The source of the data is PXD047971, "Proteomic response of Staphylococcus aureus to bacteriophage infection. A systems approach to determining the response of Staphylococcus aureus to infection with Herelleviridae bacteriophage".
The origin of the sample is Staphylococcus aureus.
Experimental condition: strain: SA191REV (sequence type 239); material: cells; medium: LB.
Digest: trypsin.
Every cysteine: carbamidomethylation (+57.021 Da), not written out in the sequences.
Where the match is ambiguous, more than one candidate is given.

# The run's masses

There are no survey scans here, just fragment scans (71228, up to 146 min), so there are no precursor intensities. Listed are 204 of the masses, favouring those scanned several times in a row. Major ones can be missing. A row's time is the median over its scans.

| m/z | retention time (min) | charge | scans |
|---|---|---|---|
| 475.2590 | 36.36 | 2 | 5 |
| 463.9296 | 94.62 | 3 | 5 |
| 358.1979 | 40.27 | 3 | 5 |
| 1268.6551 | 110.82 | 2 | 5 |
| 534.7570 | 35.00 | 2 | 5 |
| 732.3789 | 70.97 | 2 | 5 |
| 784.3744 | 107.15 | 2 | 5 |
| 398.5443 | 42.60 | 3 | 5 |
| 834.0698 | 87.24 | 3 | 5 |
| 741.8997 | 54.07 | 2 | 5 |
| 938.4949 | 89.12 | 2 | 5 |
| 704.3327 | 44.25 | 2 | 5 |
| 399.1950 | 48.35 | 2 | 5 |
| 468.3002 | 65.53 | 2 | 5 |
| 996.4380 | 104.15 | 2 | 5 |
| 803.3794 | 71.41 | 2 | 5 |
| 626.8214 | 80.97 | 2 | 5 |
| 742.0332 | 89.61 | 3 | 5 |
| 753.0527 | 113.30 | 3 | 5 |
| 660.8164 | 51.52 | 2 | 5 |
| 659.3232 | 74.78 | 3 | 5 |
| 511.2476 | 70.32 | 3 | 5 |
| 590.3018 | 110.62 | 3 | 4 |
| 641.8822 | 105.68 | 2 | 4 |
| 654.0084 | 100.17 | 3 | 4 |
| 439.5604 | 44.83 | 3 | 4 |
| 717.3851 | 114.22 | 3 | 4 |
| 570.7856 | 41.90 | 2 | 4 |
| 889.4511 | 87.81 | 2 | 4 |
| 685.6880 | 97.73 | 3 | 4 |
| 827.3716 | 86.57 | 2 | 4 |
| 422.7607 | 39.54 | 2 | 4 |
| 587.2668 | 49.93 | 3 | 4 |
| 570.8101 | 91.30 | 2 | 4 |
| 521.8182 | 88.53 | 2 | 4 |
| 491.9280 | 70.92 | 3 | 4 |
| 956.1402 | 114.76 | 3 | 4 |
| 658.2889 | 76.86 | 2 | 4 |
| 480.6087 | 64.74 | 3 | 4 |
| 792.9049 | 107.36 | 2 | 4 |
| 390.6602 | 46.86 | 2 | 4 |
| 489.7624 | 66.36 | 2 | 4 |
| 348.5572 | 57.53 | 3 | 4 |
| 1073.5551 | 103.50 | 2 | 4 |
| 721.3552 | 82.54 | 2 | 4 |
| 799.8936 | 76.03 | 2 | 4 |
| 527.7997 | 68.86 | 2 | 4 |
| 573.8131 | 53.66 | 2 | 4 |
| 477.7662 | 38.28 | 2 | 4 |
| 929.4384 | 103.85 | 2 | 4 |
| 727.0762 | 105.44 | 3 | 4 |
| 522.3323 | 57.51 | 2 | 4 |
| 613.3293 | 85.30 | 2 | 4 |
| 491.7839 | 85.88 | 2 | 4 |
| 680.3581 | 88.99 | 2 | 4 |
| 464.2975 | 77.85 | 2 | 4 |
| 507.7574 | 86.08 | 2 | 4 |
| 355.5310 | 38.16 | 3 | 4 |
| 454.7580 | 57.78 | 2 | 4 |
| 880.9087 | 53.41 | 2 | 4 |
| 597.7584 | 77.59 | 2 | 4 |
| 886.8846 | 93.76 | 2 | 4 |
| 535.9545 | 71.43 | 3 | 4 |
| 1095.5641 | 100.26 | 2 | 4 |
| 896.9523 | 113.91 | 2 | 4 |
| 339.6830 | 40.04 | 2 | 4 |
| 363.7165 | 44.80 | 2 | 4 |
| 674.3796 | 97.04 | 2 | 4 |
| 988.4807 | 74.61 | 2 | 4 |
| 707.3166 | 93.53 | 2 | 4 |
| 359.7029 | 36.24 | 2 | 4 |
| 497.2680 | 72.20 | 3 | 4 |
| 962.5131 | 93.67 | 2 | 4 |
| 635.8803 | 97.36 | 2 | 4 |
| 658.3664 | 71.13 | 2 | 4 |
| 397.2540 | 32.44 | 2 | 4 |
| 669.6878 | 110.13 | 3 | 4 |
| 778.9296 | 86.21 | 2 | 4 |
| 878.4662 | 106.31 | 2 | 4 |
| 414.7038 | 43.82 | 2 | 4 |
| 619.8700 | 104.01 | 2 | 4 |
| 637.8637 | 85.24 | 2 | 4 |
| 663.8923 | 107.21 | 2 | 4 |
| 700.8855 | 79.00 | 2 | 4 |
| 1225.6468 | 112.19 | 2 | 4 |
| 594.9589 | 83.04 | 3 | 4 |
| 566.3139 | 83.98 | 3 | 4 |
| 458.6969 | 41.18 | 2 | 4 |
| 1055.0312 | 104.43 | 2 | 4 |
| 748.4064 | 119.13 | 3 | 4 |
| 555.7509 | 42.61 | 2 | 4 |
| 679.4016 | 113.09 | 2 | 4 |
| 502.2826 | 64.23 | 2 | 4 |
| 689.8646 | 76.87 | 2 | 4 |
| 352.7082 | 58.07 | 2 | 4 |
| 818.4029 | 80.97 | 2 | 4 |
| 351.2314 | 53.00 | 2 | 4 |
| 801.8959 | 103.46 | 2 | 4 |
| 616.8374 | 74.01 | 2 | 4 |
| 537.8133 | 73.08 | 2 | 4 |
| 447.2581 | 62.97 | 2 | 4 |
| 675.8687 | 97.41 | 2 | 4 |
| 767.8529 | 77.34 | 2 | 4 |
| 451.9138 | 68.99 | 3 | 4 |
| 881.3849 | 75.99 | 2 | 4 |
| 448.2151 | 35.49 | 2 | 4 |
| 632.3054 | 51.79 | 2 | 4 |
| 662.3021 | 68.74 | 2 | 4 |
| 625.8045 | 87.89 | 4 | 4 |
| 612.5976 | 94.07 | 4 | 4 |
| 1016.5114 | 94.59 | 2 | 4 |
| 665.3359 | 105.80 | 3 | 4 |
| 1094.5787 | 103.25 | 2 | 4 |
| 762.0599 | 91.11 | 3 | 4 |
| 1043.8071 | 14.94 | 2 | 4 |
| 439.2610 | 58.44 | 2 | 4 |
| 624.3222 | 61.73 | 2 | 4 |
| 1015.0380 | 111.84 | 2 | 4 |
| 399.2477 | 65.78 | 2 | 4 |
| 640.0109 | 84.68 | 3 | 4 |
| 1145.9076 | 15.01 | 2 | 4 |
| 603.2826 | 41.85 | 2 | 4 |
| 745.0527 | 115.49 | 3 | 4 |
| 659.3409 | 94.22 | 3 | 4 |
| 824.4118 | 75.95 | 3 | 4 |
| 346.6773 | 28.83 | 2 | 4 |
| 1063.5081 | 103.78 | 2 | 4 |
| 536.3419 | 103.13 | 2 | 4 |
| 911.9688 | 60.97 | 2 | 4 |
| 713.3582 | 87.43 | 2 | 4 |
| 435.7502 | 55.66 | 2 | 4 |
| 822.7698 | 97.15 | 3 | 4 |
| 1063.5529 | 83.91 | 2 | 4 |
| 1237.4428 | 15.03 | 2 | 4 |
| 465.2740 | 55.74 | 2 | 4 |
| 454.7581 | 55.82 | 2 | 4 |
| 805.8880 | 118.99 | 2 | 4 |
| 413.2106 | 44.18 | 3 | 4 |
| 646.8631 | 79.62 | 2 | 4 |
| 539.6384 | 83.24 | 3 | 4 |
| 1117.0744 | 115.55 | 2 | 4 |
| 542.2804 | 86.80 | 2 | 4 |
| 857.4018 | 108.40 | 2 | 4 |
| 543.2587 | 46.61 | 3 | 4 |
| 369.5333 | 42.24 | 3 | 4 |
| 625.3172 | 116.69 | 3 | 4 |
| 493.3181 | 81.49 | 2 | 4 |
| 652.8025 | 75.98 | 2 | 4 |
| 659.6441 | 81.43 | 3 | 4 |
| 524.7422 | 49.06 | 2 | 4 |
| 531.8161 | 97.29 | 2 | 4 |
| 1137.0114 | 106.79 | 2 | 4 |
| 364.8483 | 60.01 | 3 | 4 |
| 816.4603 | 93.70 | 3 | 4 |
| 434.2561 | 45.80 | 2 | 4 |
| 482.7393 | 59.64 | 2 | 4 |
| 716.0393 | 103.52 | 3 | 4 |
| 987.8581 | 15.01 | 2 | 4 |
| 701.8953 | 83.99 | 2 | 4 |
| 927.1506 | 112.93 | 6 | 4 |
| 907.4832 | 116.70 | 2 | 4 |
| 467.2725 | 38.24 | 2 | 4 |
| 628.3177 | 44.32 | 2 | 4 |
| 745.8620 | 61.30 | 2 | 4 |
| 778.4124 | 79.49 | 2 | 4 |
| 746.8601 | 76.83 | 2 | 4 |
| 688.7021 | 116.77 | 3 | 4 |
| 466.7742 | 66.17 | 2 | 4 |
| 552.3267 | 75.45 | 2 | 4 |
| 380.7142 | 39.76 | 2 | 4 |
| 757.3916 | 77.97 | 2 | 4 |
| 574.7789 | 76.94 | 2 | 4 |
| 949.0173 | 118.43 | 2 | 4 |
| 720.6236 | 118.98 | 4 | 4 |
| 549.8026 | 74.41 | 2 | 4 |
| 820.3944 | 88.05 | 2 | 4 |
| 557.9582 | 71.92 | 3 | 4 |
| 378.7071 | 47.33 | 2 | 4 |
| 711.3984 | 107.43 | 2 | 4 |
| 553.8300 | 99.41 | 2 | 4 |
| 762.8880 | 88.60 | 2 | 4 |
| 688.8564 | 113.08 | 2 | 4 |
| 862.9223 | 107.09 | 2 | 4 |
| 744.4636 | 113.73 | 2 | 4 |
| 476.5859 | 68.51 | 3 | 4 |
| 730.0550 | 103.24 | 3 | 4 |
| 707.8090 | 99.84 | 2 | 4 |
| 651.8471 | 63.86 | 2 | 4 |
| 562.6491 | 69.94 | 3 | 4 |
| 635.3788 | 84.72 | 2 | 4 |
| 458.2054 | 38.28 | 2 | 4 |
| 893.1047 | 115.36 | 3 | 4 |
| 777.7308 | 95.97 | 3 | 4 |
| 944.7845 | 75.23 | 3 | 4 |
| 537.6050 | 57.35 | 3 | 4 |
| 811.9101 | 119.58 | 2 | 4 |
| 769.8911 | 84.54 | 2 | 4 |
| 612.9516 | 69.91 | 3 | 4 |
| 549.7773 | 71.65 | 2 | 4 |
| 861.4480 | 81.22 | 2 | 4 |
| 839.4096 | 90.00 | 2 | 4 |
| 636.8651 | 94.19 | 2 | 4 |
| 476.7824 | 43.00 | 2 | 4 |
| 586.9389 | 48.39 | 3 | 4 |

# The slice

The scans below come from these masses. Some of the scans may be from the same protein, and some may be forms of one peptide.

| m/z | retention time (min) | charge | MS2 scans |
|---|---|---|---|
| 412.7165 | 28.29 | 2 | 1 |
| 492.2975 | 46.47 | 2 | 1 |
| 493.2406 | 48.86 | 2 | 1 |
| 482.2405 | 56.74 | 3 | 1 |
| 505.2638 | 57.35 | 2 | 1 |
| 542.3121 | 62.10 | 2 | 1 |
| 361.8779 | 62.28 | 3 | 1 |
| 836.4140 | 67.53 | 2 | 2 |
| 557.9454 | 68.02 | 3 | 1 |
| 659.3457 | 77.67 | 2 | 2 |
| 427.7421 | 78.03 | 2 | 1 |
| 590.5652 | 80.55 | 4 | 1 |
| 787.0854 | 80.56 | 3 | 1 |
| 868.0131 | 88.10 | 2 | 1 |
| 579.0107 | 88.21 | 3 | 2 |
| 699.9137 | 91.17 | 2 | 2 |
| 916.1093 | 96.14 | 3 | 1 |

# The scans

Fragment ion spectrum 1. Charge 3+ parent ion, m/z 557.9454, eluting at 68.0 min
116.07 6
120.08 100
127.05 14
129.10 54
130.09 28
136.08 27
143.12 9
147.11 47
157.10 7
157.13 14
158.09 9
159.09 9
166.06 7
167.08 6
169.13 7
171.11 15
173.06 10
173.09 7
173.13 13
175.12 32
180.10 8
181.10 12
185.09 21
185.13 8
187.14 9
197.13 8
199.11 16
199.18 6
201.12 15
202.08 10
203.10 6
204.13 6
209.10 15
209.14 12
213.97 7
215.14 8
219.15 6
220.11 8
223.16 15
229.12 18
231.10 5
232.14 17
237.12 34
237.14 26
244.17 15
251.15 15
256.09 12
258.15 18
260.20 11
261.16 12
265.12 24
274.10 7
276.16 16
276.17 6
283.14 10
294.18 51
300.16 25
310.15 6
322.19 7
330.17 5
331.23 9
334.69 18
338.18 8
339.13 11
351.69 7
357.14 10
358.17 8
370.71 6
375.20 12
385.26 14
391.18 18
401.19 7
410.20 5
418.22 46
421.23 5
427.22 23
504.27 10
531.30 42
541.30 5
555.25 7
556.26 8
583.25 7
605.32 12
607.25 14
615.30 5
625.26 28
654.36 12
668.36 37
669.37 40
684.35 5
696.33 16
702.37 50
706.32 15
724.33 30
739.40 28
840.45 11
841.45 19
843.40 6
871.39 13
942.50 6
Putative peptide: VHTGDDVFVPTIDEK (99%)
Matched peaks: y1 at 147.11 | y2 at 276.16 | y3 at 391.18 | y4 at 504.27 | y5 at 605.32 | y6 at 702.37 | y6++ at 351.69 | b2 at 237.14 | b3 at 338.18 | b6 at 625.26 | b7 at 724.33 | b8 at 871.39 | y1-H2O at 129.10 | y1-NH3 at 130.09 | y2-H2O at 258.15 | y6-H2O at 684.35 | b6-H2O at 607.25 | b7-H2O at 706.32 | a2 at 209.14 | a7 at 696.33 | a8 at 843.40 | int(TGD-H2O) at 256.09 | int(TGD) at 274.10 | int(TID) at 330.17 | int(PTID) at 427.22 | int(PTIDE) at 556.26 | Imm-F at 120.08

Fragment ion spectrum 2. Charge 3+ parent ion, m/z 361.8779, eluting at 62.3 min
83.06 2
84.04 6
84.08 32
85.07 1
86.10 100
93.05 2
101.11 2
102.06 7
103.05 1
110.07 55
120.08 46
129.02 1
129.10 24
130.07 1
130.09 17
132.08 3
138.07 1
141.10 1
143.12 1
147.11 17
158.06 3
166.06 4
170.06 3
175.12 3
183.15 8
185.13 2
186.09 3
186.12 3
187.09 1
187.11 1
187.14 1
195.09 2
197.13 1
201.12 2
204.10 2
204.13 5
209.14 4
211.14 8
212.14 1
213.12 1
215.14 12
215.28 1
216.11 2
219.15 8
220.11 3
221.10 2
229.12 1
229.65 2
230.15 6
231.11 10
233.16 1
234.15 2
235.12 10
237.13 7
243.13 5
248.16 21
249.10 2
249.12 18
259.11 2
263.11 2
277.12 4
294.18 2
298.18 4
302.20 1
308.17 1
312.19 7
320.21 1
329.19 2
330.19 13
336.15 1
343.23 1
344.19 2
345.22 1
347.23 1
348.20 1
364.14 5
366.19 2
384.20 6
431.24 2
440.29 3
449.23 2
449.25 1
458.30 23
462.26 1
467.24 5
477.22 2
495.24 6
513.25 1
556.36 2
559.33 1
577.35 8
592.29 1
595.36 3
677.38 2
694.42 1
Putative peptide: IEFVHPLTK (99%)
Matched peaks: y1 at 147.11 | y2 at 248.16 | y4 at 458.30 | y4++ at 229.65 | y5 at 595.36 | y5++ at 298.18 | y6 at 694.42 | b2 at 243.13 | y1-H2O at 129.10 | y1-NH3 at 130.09 | y2-H2O at 230.15 | y3-H2O at 343.23 | y4-H2O at 440.29 | y5-H2O at 577.35 | a2 at 215.14 | int(PL-CO) at 183.15 | int(VH-CO) at 209.14 | int(PL) at 211.14 | int(HP) at 235.12 | int(VH) at 237.13 | int(EF-CO) at 249.12 | int(EF-H2O) at 259.11 | int(EF) at 277.12 | int(PLT-H2O) at 294.18 | int(PLT) at 312.19 | int(HPL) at 348.20 | int(FVH) at 384.20 | int(EFVH) at 513.25 | Imm-E-H2O at 84.04 | Imm-K-NH3 at 84.08 | Imm-L/I at 86.10 | Imm-K at 101.11 | Imm-E at 102.06 | Imm-H at 110.07 | Imm-F at 120.08

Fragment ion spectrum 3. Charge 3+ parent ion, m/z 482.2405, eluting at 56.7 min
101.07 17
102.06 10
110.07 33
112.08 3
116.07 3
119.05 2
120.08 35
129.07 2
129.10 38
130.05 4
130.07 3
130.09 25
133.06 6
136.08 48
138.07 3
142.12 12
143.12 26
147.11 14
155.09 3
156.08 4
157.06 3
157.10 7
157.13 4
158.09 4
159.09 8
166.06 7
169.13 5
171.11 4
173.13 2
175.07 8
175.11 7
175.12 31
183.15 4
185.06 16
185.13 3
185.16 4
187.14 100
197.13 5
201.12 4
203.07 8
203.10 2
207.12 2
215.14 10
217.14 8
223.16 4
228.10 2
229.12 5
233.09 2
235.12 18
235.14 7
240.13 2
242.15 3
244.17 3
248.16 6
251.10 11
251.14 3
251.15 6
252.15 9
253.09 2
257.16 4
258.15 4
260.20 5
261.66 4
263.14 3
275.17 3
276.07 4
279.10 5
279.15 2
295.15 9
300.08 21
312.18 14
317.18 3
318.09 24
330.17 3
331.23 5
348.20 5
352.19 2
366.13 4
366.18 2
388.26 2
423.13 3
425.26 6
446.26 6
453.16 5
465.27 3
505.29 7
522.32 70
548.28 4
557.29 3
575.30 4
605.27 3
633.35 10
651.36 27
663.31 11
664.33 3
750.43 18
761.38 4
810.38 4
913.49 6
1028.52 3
Putative peptide: TIDSDYVEPIHR (99%)
Matched peaks: y1 at 175.12 | y2 at 312.18 | y3 at 425.26 | y4 at 522.32 | y4++ at 261.66 | y5 at 651.36 | y6 at 750.43 | y7 at 913.49 | y8 at 1028.52 | b2 at 215.14 | b3 at 330.17 | y1-NH3 at 158.09 | y2-NH3 at 295.15 | y4-NH3 at 505.29 | y5-H2O at 633.35 | y5-H2O++ at 317.18 | b2-H2O at 197.13 | a2 at 187.14 | int(DS-CO) at 175.07 | int(DS-H2O) at 185.06 | int(ID-CO) at 201.12 | int(DS) at 203.07 | int(IH-CO) at 223.16 | int(ID) at 229.12 | int(YV-CO) at 235.14 | int(DY-CO) at 251.10 | int(IH) at 251.15 | int(YV) at 263.14 | int(DY) at 279.10 | int(DSD-H2O) at 300.08 | int(DSD) at 318.09 | int(PIH) at 348.20 | int(SDY) at 366.13 | Imm-E at 102.06 | Imm-H at 110.07 | Imm-Y at 136.08

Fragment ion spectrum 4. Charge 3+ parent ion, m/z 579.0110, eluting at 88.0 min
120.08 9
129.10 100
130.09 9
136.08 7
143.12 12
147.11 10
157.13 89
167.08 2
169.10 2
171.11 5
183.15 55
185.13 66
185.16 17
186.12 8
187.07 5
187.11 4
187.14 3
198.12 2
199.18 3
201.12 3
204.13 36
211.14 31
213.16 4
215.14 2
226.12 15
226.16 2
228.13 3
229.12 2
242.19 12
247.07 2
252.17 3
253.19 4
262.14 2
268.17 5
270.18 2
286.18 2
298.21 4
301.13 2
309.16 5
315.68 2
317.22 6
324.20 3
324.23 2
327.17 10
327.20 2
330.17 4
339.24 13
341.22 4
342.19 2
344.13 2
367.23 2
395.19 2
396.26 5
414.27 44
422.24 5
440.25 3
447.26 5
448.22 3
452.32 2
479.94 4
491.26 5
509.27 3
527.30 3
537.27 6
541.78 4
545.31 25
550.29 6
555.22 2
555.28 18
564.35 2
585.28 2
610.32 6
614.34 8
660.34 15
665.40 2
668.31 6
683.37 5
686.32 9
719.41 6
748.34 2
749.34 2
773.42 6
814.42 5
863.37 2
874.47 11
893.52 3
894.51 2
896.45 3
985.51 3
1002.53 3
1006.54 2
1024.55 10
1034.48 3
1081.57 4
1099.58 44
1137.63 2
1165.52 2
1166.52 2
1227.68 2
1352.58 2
Putative peptide: ALLPLKPQTIDMPIGK (99%)
Matched peaks: y1 at 147.11 | y2 at 204.13 | y3 at 317.22 | y4 at 414.27 | y5 at 545.31 | y6 at 660.34 | y7 at 773.42 | y8 at 874.47 | y9 at 1002.53 | y10 at 1099.58 | y10++ at 550.29 | y11 at 1227.68 | y11++ at 614.34 | y13++ at 719.41 | y13+++ at 479.94 | b2 at 185.13 | b3 at 298.21 | y1-H2O at 129.10 | y1-NH3 at 130.09 | y2-H2O at 186.12 | y2-NH3 at 187.11 | y4-H2O at 396.26 | y9-NH3 at 985.51 | y10-H2O at 1081.57 | y10-NH3++ at 541.78 | a2 at 157.13 | int(IG-CO) at 143.12 | int(IG) at 171.11 | int(LP-CO) at 183.15 | int(TI-CO) at 187.14 | int(PQ-CO) at 198.12 | int(ID-CO) at 201.12 | int(LP) at 211.14 | int(TI) at 215.14 | int(PQ) at 226.12 | int(KP) at 226.16 | int(ID) at 229.12 | int(LK) at 242.19 | int(DM) at 247.07 | int(PIG) at 268.17 | int(PQT-H2O) at 309.16 | int(LLP) at 324.23 | int(PQT) at 327.17 | int(TID) at 330.17 | int(PLK) at 339.24 | int(MPI) at 342.19 | int(DMP) at 344.13 | int(PQTI) at 440.25 | int(LPLK) at 452.32 | int(PQTID) at 555.28 | int(PLKPQ) at 564.35 | int(PLKPQT) at 665.40 | int(PQTIDM) at 686.32
Probably co-isolated: VIGIGEMGLDYHWDK (3+), giving b2 at 213.16 | y2 at 262.14 | b3 at 270.18 | y3 at 448.22 | y4 at 585.28 | y5 at 748.34 | y6 at 863.37

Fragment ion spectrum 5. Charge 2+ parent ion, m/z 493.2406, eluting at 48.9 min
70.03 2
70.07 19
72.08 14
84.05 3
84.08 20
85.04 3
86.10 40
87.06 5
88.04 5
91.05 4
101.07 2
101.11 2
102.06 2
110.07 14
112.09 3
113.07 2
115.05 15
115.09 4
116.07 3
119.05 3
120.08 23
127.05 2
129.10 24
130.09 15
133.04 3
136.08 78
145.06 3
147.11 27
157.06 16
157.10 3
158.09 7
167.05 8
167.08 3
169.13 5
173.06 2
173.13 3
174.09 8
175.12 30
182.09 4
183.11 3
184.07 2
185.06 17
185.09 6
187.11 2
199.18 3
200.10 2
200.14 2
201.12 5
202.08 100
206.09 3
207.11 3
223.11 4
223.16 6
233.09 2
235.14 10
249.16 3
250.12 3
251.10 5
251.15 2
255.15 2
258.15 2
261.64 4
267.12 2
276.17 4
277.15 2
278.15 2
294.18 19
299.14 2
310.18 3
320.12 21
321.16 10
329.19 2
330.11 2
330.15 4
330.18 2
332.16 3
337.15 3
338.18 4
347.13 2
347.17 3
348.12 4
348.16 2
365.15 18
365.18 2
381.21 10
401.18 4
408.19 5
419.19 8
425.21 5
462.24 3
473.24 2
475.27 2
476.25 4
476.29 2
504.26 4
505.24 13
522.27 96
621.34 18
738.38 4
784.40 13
Putative peptide: SNYVPSYR (99%)
Matched peaks: y1 at 175.12 | y2 at 338.18 | y3 at 425.21 | y4 at 522.27 | y4++ at 261.64 | y5 at 621.34 | y6 at 784.40 | b2 at 202.08 | b3 at 365.15 | y1-NH3 at 158.09 | y2-NH3 at 321.16 | y3-NH3 at 408.19 | y4-H2O at 504.26 | y4-NH3 at 505.24 | b2-H2O at 184.07 | b2-NH3 at 185.06 | b3-H2O at 347.13 | b3-NH3 at 348.12 | a2 at 174.09 | a3 at 337.15 | int(PS-CO) at 157.10 | int(PS-H2O) at 167.08 | int(PS) at 185.09 | int(SY-CO) at 223.11 | int(SY-H2O) at 233.09 | int(SY) at 251.10 | int(PSY-H2O) at 330.15 | int(PSY) at 348.16 | Imm-P at 70.07 | Imm-V at 72.08 | Imm-N at 87.06 | Imm-R-NH3 at 112.09 | Imm-Y at 136.08

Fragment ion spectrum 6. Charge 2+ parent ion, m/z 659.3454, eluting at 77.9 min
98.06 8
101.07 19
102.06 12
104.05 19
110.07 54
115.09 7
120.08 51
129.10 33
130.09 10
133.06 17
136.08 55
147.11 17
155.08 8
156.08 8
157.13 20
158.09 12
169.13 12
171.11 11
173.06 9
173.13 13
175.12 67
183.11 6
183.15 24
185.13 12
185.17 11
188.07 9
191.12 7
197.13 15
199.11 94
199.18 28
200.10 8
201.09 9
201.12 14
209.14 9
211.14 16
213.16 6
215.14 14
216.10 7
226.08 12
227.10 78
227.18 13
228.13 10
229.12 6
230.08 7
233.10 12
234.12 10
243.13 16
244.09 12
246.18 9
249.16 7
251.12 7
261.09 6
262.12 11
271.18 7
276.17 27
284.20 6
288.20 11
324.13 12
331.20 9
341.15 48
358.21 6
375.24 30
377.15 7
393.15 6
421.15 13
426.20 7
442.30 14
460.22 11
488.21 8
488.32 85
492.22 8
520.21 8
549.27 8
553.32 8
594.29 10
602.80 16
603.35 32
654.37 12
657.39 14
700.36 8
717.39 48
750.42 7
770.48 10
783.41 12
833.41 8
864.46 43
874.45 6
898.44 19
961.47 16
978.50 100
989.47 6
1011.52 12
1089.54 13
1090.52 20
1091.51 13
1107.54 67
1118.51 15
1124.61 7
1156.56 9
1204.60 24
Putative peptide: IPENFNDLSLR (99%)
Matched peaks: y1 at 175.12 | y2 at 288.20 | y3 at 375.24 | y4 at 488.32 | y5 at 603.35 | y6 at 717.39 | y7 at 864.46 | y8 at 978.50 | y9 at 1107.54 | y10 at 1204.60 | y10++ at 602.80 | b2 at 211.14 | y1-NH3 at 158.09 | y2-NH3 at 271.18 | y3-NH3 at 358.21 | y6-NH3 at 700.36 | y8-NH3 at 961.47 | y9-H2O at 1089.54 | y9-NH3 at 1090.52 | y10-NH3++ at 594.29 | a2 at 183.15 | int(PEN) at 341.15 | int(FND) at 377.15 | int(PENF) at 488.21 | Imm-E at 102.06 | Imm-F at 120.08

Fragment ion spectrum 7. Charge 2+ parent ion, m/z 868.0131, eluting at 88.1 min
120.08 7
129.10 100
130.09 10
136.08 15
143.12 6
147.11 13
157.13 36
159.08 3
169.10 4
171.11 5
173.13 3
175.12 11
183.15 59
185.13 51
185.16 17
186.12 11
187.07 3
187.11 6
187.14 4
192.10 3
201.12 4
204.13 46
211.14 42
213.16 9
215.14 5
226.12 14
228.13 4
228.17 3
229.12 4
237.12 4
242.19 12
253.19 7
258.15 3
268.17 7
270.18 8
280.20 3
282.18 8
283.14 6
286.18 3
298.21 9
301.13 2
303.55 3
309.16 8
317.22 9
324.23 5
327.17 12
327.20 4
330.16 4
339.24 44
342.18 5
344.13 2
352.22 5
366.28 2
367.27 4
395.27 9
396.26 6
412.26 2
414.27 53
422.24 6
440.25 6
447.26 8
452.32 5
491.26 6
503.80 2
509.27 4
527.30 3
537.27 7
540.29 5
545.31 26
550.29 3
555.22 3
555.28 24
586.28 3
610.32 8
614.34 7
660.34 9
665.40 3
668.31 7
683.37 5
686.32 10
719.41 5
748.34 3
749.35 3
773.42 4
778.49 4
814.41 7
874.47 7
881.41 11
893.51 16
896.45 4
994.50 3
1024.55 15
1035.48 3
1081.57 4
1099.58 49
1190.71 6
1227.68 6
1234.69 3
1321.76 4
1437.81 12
The same neutral mass as scan 4, in a different charge state and at about the same time. The peaks in common include scan 4's y6, y7, y8, y10, y10++, y11, y11++ and y13++.
Putative peptide: ALLPLKPQTIDMPIGK (99%)
Matched peaks: y1 at 147.11 | y2 at 204.13 | y3 at 317.22 | y4 at 414.27 | y5 at 545.31 | y6 at 660.34 | y7 at 773.42 | y8 at 874.47 | y10 at 1099.58 | y10++ at 550.29 | y11 at 1227.68 | y11++ at 614.34 | y13 at 1437.81 | y13++ at 719.41 | b2 at 185.13 | b3 at 298.21 | b4 at 395.27 | b11 at 1190.71 | b12 at 1321.76 | y1-H2O at 129.10 | y1-NH3 at 130.09 | y2-H2O at 186.12 | y2-NH3 at 187.11 | y4-H2O at 396.26 | y10-H2O at 1081.57 | b3-H2O at 280.20 | a2 at 157.13 | a4 at 367.27 | int(PIG) at 268.17 | int(PQT-H2O) at 309.16 | int(LLP) at 324.23 | int(PQT) at 327.17 | int(TID) at 330.16 | int(PLK) at 339.24 | int(MPI) at 342.18 | int(DMP) at 344.13 | int(PQTI) at 440.25 | int(LPLK) at 452.32 | int(PQTID) at 555.28 | int(PQTIDM) at 686.32

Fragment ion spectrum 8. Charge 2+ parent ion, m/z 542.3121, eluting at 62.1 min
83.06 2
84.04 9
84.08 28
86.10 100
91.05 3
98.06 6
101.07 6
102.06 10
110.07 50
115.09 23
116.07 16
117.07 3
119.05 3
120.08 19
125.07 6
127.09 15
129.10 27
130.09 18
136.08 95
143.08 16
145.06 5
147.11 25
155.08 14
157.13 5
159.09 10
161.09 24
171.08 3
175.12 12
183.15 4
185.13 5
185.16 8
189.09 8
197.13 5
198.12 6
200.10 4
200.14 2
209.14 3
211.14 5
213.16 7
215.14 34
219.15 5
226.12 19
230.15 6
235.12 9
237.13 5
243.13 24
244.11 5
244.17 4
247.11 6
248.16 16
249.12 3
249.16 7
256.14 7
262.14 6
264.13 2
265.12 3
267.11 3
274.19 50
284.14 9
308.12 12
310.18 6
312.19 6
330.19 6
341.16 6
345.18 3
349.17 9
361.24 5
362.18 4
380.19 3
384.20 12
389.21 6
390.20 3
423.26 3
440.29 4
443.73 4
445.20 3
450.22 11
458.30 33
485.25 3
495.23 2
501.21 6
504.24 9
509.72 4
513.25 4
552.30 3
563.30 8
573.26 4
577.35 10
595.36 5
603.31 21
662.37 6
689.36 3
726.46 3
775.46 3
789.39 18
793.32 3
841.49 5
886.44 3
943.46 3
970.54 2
Same neutral mass as scan 2, in a different charge state and at about the same time. The peaks in common include scan 2's b2, y1, y2, y4 and y5.
Putative peptide: IEFVHPLTK (99%)
Matched peaks: y1 at 147.11 | y2 at 248.16 | y3 at 361.24 | y4 at 458.30 | y5 at 595.36 | y7 at 841.49 | y8 at 970.54 | b2 at 243.13 | b3 at 390.20 | y1-H2O at 129.10 | y1-NH3 at 130.09 | y2-H2O at 230.15 | y4-H2O at 440.29 | y5-H2O at 577.35 | a2 at 215.14 | int(PLT) at 312.19 | int(FVH) at 384.20 | int(EFVH) at 513.25 | Imm-E-H2O at 84.04 | Imm-K-NH3 at 84.08 | Imm-L/I at 86.10 | Imm-E at 102.06 | Imm-H at 110.07 | Imm-F at 120.08
Probably co-isolated: SGYLVITSDK (2+), giving b2 at 145.06 | y2 at 262.14 | b3 at 308.12 | y3 at 349.17 | y4 at 450.22 | y5 at 563.30 | y6 at 662.37 | y7 at 775.46

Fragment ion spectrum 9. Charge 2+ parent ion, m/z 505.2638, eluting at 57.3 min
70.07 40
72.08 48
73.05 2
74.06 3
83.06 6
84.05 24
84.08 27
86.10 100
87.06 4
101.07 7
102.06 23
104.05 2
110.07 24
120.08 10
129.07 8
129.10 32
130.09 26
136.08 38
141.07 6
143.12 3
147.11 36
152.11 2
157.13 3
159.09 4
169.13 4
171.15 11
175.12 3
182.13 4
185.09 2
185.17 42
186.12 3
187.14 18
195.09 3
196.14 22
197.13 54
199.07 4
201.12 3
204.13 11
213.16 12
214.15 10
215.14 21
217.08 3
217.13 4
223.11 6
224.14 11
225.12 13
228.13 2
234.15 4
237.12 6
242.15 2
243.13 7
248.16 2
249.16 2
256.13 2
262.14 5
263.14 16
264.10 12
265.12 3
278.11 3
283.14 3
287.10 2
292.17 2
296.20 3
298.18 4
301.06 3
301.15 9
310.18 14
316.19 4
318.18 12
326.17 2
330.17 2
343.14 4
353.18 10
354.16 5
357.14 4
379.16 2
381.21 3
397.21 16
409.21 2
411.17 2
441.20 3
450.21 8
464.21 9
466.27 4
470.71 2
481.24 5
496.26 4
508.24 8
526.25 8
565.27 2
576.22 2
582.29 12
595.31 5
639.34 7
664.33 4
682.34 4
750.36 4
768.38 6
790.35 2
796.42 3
Putative peptide: QLELESYK (99%)
Matched peaks: y1 at 147.11 | y2 at 310.18 | y3 at 397.21 | y4 at 526.25 | y5 at 639.34 | y6 at 768.38 | b2 at 242.15 | y1-H2O at 129.10 | y1-NH3 at 130.09 | y2-H2O at 292.17 | y4-H2O at 508.24 | y6-H2O at 750.36 | b2-H2O at 224.14 | b2-NH3 at 225.12 | b3-H2O at 353.18 | b3-NH3 at 354.16 | b4-H2O at 466.27 | b5-H2O at 595.31 | b6-H2O at 682.34 | a1 at 101.07 | a2 at 214.15 | p-H2O++ at 496.26 | int(LES) at 330.17 | Imm-E-H2O at 84.05 | Imm-K-NH3 at 84.08 | Imm-L/I at 86.10 | Imm-E at 102.06 | Imm-Y at 136.08

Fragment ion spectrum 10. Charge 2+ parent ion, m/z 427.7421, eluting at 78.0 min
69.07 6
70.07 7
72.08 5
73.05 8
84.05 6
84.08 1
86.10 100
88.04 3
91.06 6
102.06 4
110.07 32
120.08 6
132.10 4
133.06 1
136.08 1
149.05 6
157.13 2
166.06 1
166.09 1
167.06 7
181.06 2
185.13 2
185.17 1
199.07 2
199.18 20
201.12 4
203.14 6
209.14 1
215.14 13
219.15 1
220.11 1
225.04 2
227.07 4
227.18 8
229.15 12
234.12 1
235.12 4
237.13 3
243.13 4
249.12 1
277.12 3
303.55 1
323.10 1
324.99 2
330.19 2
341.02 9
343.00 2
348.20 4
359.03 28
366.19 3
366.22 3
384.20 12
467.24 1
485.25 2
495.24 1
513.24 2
Putative peptide: not identified

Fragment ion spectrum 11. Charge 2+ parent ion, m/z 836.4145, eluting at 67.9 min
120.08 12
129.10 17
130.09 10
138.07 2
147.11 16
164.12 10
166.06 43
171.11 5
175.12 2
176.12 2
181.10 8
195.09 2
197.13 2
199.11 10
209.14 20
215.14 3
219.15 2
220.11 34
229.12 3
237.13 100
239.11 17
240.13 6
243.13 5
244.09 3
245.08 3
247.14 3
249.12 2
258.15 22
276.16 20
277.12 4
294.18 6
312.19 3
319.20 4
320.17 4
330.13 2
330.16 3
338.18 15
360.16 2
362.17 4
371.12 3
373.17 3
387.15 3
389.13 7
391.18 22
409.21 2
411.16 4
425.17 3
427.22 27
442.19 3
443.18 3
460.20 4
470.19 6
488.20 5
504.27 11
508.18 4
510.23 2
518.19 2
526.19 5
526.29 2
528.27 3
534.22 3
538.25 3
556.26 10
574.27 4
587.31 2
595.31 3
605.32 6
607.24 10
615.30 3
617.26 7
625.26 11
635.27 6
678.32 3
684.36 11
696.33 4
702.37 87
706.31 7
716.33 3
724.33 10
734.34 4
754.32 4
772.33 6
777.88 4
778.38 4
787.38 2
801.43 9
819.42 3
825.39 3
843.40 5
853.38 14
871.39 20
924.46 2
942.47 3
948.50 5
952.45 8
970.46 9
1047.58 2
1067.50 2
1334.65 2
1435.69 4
The same neutral mass as scan 1, in a different charge state and at about the same time. Shared peaks include that scan's b7, b8, y1, y2, y3, y4, y5 and y6.
Putative peptide: VHTGDDVFVPTIDEK (99%)
Matched peaks: y1 at 147.11 | y2 at 276.16 | y3 at 391.18 | y4 at 504.27 | y5 at 605.32 | y6 at 702.37 | y7 at 801.43 | y8 at 948.50 | y9 at 1047.58 | y12 at 1334.65 | y13 at 1435.69 | b2 at 237.13 | b3 at 338.18 | b5 at 510.23 | b6 at 625.26 | b7 at 724.33 | b8 at 871.39 | b9 at 970.46 | y1-H2O at 129.10 | y1-NH3 at 130.09 | y2-H2O at 258.15 | y3-H2O at 373.17 | y5-H2O at 587.31 | y6-H2O at 684.36 | y14-H2O++ at 777.88 | b3-H2O at 320.17 | b6-H2O at 607.24 | b7-H2O at 706.31 | b8-H2O at 853.38 | b9-H2O at 952.45 | a2 at 209.14 | a7 at 696.33 | a8 at 843.40 | a9 at 942.47 | int(PT-CO) at 171.11 | int(PT-H2O) at 181.10 | int(VP) at 197.13 | int(PT) at 199.11 | int(TI) at 215.14 | int(VF-CO) at 219.15 | int(ID) at 229.12 | int(HT) at 239.11 | int(DE) at 245.08 | int(VF) at 247.14 | int(PTI-H2O) at 294.18 | int(PTI) at 312.19 | int(DDV) at 330.13 | int(TID) at 330.16 | int(DVF) at 362.17 | int(GDDV) at 387.15 | int(TGDD) at 389.13 | int(HTGD) at 411.16 | int(PTID) at 427.22 | int(PTIDE) at 556.26 | Imm-F at 120.08 | y14-H2O++ isotope at 778.38

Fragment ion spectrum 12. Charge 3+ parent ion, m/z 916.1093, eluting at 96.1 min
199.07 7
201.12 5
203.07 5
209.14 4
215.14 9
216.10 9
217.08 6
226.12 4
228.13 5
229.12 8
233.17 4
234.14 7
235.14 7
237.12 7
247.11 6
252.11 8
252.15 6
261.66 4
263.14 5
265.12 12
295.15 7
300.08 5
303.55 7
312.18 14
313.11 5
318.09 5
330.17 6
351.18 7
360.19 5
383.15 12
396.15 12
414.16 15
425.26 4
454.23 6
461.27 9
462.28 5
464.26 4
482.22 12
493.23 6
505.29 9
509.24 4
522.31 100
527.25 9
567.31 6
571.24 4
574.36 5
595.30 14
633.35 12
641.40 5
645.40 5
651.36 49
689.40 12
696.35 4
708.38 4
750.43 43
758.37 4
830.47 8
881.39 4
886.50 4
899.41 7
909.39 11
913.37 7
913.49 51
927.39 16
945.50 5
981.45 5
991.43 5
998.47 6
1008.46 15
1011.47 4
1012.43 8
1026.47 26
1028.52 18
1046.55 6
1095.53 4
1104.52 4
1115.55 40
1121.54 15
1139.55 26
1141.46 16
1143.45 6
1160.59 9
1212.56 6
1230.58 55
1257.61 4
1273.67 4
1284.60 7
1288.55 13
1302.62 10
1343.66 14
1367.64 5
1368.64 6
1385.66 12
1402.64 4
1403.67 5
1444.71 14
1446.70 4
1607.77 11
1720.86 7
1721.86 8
Against scan 3, this peptide measures about 1301.61 Da heavier. Shared peaks include that scan's y2, y3, y4, y4++, y5, y6, y7 and y8.
Putative peptide: ESNTLMNHVIYTIDSDYVEPIHR (99%)
Matched peaks: y2 at 312.18 | y3 at 425.26 | y4 at 522.31 | y4++ at 261.66 | y5 at 651.36 | y6 at 750.43 | y7 at 913.49 | y8 at 1028.52 | y9 at 1115.55 | y10 at 1230.58 | y11 at 1343.66 | y12 at 1444.71 | y13 at 1607.77 | y14 at 1720.86 | b2 at 217.08 | b8 at 927.39 | b9 at 1026.47 | b10 at 1139.55 | b11 at 1302.62 | b12 at 1403.67 | y2-NH3 at 295.15 | y4-NH3 at 505.29 | y5-H2O at 633.35 | y10-H2O at 1212.56 | b2-H2O at 199.07 | b3-H2O at 313.11 | b4-H2O at 414.16 | b5-H2O at 527.25 | b8-H2O at 909.39 | b9-H2O at 1008.46 | b10-H2O at 1121.54 | b11-H2O at 1284.60 | b12-H2O at 1385.66 | a8 at 899.41 | a9 at 998.47 | int(ID-CO) at 201.12 | int(DS) at 203.07 | int(TL) at 215.14 | int(NT) at 216.10 | int(ID) at 229.12 | int(YV-CO) at 235.14 | int(YT-CO) at 237.12 | int(YT-H2O) at 247.11 | int(NH) at 252.11 | int(YV) at 263.14 | int(YT) at 265.12 | int(DSD-H2O) at 300.08 | int(DSD) at 318.09 | int(TID) at 330.17 | int(NHV) at 351.18 | int(MNH) at 383.15 | int(NHVI) at 464.26 | int(MNHV) at 482.22 | int(YTID) at 493.23 | y14 isotope at 1721.86

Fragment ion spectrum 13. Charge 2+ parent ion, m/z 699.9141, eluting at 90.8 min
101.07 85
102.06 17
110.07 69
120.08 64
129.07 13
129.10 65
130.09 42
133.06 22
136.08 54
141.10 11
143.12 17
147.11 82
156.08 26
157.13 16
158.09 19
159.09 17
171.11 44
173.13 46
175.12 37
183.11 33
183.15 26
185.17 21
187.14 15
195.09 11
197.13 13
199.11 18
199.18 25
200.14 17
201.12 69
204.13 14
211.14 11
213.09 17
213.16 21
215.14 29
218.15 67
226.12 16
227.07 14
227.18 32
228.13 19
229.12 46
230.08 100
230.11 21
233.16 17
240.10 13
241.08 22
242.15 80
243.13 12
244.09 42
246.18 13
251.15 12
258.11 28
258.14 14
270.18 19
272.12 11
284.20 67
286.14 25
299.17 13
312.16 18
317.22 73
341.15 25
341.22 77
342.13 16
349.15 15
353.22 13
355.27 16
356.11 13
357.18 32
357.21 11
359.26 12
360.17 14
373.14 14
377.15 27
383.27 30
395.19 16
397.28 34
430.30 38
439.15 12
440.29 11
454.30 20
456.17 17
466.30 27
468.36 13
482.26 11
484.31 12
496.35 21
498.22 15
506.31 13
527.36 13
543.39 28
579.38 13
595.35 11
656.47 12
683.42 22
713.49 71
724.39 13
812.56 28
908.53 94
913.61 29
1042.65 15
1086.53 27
Putative peptide: LDQETVGLLIVAK (99%)
Matched peaks: y1 at 147.11 | y2 at 218.15 | y3 at 317.22 | y4 at 430.30 | y5 at 543.39 | y6 at 656.47 | y7 at 713.49 | y8 at 812.56 | y9 at 913.61 | y10 at 1042.65 | b2 at 229.12 | b3 at 357.18 | y1-H2O at 129.10 | y1-NH3 at 130.09 | y2-H2O at 200.14 | a2 at 201.12 | int(TVG) at 258.14 | int(VGL) at 270.18 | int(GLL) at 284.20 | int(DQE) at 373.14 | int(VGLL) at 383.27 | int(GLLI) at 397.28 | Imm-Q at 101.07 | Imm-E at 102.06

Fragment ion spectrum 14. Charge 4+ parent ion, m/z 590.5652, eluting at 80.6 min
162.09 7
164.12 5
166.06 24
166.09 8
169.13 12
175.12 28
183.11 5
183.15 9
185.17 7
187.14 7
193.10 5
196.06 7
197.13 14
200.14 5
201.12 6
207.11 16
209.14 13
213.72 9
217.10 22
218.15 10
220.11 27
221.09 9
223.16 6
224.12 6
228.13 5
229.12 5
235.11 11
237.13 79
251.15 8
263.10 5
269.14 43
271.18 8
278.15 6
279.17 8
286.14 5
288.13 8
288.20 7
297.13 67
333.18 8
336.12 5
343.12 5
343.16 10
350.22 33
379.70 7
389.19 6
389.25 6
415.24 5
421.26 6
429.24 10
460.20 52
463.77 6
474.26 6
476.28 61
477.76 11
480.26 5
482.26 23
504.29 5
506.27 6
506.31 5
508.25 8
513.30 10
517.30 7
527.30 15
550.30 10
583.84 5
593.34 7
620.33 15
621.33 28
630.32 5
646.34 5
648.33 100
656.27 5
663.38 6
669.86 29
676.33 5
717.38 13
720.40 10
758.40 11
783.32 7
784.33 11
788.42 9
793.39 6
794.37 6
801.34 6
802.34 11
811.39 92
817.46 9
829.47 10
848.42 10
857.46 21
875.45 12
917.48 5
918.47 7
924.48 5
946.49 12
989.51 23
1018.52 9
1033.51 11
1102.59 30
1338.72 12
Putative peptide: VHLAEIGHPVIGDPLYGDSTLR (99%)
Matched peaks: y1 at 175.12 | y2 at 288.20 | y3 at 389.25 | y4 at 476.28 | y6 at 648.33 | y7 at 811.39 | y8 at 924.48 | b2 at 237.13 | b3 at 350.22 | b4 at 421.26 | b5 at 550.30 | b6 at 663.38 | b7 at 720.40 | b8 at 857.46 | b8++ at 429.24 | b9++ at 477.76 | b10++ at 527.30 | b11++ at 583.84 | b13 at 1338.72 | b13++ at 669.86 | y2-NH3 at 271.18 | y6-H2O at 630.32 | y7-H2O at 793.39 | y7-NH3 at 794.37 | a2 at 209.14 | a8 at 829.47 | int(PV-CO) at 169.13 | int(YG-CO) at 193.10 | int(PV) at 197.13 | int(YG) at 221.09 | int(HL-CO) at 223.16 | int(HL) at 251.15 | int(IGD) at 286.14 | int(YGD) at 336.12 | int(PVIGD) at 482.26

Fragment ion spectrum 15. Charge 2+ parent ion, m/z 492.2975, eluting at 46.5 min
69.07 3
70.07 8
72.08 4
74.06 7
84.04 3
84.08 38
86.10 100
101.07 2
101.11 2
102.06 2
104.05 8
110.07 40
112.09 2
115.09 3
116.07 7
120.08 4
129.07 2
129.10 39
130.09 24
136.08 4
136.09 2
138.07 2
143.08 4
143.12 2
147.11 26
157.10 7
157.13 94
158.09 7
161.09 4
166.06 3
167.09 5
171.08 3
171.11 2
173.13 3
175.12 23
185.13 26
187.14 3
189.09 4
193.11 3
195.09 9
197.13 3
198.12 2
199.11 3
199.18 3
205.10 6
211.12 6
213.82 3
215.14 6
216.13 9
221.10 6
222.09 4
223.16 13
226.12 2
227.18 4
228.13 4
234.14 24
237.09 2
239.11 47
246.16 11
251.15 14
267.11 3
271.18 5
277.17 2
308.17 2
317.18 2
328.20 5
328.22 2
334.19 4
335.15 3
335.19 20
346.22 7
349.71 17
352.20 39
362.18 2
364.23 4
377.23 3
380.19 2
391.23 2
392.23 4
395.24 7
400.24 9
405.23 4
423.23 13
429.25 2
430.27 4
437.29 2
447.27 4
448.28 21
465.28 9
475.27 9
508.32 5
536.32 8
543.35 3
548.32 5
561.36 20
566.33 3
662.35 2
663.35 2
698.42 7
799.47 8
Putative peptide: AITHILTSK (99%)
Matched peaks: y1 at 147.11 | y2 at 234.14 | y3 at 335.19 | y4 at 448.28 | y5 at 561.36 | y6 at 698.42 | y6++ at 349.71 | y7 at 799.47 | y7++ at 400.24 | b2 at 185.13 | b4 at 423.23 | b5 at 536.32 | y1-H2O at 129.10 | y1-NH3 at 130.09 | y2-H2O at 216.13 | y3-H2O at 317.18 | y4-H2O at 430.27 | y5-H2O at 543.35 | y7-H2O++ at 391.23 | b4-H2O at 405.23 | a2 at 157.13 | a4 at 395.24 | a5 at 508.32 | int(TS-CO) at 161.09 | int(TS-H2O) at 171.08 | int(IT-CO) at 187.14 | int(TS) at 189.09 | int(IT-H2O) at 197.13 | int(IL-CO) at 199.18 | int(TH-CO) at 211.12 | int(IT) at 215.14 | int(TH-H2O) at 221.10 | int(HI-CO) at 223.16 | int(IL) at 227.18 | int(TH) at 239.11 | int(HI) at 251.15 | int(ILT) at 328.22 | int(ITH-H2O) at 334.19 | int(ITH) at 352.20 | int(HIL) at 364.23 | int(ITHI) at 465.28 | Imm-T at 74.06 | Imm-K-NH3 at 84.08 | Imm-L/I at 86.10 | Imm-K at 101.11 | Imm-H at 110.07

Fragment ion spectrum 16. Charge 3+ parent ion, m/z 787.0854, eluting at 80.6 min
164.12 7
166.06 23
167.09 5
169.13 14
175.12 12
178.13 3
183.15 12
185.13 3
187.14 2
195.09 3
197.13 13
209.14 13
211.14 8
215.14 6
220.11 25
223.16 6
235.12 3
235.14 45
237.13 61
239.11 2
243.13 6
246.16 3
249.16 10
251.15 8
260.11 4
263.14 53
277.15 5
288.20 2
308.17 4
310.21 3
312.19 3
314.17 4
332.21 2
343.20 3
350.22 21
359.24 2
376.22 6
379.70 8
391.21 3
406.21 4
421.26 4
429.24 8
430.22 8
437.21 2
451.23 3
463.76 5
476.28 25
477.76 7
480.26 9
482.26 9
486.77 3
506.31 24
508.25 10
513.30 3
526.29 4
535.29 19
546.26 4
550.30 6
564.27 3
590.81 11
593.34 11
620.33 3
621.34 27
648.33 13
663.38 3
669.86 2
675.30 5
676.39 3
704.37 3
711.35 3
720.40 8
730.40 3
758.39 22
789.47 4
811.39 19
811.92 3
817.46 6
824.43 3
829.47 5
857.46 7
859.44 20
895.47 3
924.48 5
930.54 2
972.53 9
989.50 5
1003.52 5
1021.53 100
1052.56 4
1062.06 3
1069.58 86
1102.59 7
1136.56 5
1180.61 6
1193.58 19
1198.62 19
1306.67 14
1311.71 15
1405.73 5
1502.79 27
Same neutral mass as scan 14, at another charge and at about the same time. Shared peaks include scan 14's b9++, b13++, y1, y2, y4, y6, y7 and y8.
Putative peptide: VHLAEIGHPVIGDPLYGDSTLR (99%)
Matched peaks: y1 at 175.12 | y2 at 288.20 | y4 at 476.28 | y6 at 648.33 | y7 at 811.39 | y7++ at 406.21 | y8 at 924.48 | y9 at 1021.53 | y10 at 1136.56 | y11 at 1193.58 | y12 at 1306.67 | y13 at 1405.73 | y14 at 1502.79 | y20++ at 1062.06 | b2 at 237.13 | b3 at 350.22 | b4 at 421.26 | b5 at 550.30 | b6 at 663.38 | b7 at 720.40 | b8 at 857.46 | b8++ at 429.24 | b9++ at 477.76 | b13++ at 669.86 | y9-H2O at 1003.52 | b3-H2O at 332.21 | a2 at 209.14 | a8 at 829.47 | int(IGH) at 308.17 | int(PVI) at 310.21 | int(LAE) at 314.17 | int(GHPV) at 391.21 | int(EIGH) at 437.21 | int(HLAE) at 451.23 | int(PVIGD) at 482.26 | int(PLYGD) at 546.26
Probably co-isolated: VYIEPLTHDFIAR (2+), giving y2 at 246.16 | b2 at 263.14 | y3 at 359.24 | b3 at 376.22 | y4 at 506.31 | y5 at 621.34 | y6 at 758.39 | y7 at 859.44 | y8 at 972.53 | y9 at 1069.58 | y10 at 1198.62 | y11 at 1311.71

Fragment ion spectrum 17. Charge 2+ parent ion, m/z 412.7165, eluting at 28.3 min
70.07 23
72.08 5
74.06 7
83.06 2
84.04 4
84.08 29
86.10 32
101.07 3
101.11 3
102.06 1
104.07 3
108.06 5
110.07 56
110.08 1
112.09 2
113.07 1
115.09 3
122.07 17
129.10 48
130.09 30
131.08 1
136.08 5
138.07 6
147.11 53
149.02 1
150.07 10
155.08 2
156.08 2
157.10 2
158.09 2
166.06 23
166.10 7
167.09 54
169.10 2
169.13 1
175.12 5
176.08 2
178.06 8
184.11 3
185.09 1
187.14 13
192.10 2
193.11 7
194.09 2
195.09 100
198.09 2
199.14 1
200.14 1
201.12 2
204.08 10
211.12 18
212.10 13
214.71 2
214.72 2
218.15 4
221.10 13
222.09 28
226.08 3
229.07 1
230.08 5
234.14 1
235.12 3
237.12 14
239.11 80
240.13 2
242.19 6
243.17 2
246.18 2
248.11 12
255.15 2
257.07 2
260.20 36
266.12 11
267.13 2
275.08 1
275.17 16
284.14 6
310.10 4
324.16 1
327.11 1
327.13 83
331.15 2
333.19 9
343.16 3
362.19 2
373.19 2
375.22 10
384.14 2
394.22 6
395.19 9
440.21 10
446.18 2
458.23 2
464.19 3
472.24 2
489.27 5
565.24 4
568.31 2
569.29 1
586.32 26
Putative peptide: THPNDLK (99%)
Matched peaks: y1 at 147.11 | y2 at 260.20 | y3 at 375.22 | y4 at 489.27 | y5 at 586.32 | y6++ at 362.19 | b2 at 239.11 | b5 at 565.24 | y1-H2O at 129.10 | y1-NH3 at 130.09 | y2-H2O at 242.19 | y2-NH3 at 243.17 | y4-NH3 at 472.24 | y5-H2O at 568.31 | y5-NH3 at 569.29 | b2-H2O at 221.10 | b6-NH3++ at 331.15 | a1 at 74.06 | a2 at 211.12 | int(PND) at 327.13 | int(NDL) at 343.16 | int(PNDL) at 440.21 | int(HPND) at 464.19 | Imm-P at 70.07 | Imm-K-NH3 at 84.08 | Imm-L/I at 86.10 | Imm-K at 101.11 | Imm-H at 110.07

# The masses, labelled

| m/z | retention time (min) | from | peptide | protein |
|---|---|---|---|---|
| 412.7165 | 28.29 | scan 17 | THPNDLK | RNA pseudouridylate synthase (A0A6G4J332) |
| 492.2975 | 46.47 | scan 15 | AITHILTSK | RNA pseudouridylate synthase (A0A6G4J332) |
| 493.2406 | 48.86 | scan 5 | SNYVPSYR | RNA pseudouridylate synthase (A0A6G4J332) |
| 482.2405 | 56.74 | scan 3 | TIDSDYVEPIHR | RNA pseudouridylate synthase (A0A6G4J332) |
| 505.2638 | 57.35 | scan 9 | QLELESYK | RNA pseudouridylate synthase (A0A6G4J332) |
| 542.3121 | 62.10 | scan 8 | IEFVHPLTK | RNA pseudouridylate synthase (A0A6G4J332) |
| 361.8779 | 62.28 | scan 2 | IEFVHPLTK | RNA pseudouridylate synthase (A0A6G4J332) |
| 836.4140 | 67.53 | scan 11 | VHTGDDVFVPTIDEK | RNA pseudouridylate synthase (A0A6G4J332) |
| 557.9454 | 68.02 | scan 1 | VHTGDDVFVPTIDEK | RNA pseudouridylate synthase (A0A6G4J332) |
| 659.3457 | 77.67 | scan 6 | IPENFNDLSLR | RNA pseudouridylate synthase (A0A6G4J332) |
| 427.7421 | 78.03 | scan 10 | unknown | - |
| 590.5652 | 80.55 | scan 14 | VHLAEIGHPVIGDPLYGDSTLR | RNA pseudouridylate synthase (A0A6G4J332) |
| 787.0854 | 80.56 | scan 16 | VHLAEIGHPVIGDPLYGDSTLR | RNA pseudouridylate synthase (A0A6G4J332) |
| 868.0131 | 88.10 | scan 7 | ALLPLKPQTIDMPIGK | RNA pseudouridylate synthase (A0A6G4J332) |
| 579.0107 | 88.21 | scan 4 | ALLPLKPQTIDMPIGK | RNA pseudouridylate synthase (A0A6G4J332) |
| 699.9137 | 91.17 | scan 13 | LDQETVGLLIVAK | RNA pseudouridylate synthase (A0A6G4J332) |
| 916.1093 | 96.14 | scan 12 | ESNTLMNHVIYTIDSDYVEPIHR | RNA pseudouridylate synthase (A0A6G4J332) |

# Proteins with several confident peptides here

- Scans 1, 2, 3, 4, 5, 6, 7, 8, 9, 11, 12, 13, 14, 15, 16 and 17: 12 peptides of RNA pseudouridylate synthase (G0X96_09475, A0A6G4J332). These scans cover residues 5-15, 50-72, 94-136, 163-178, 195-203 and 226-264 of its 273 residues.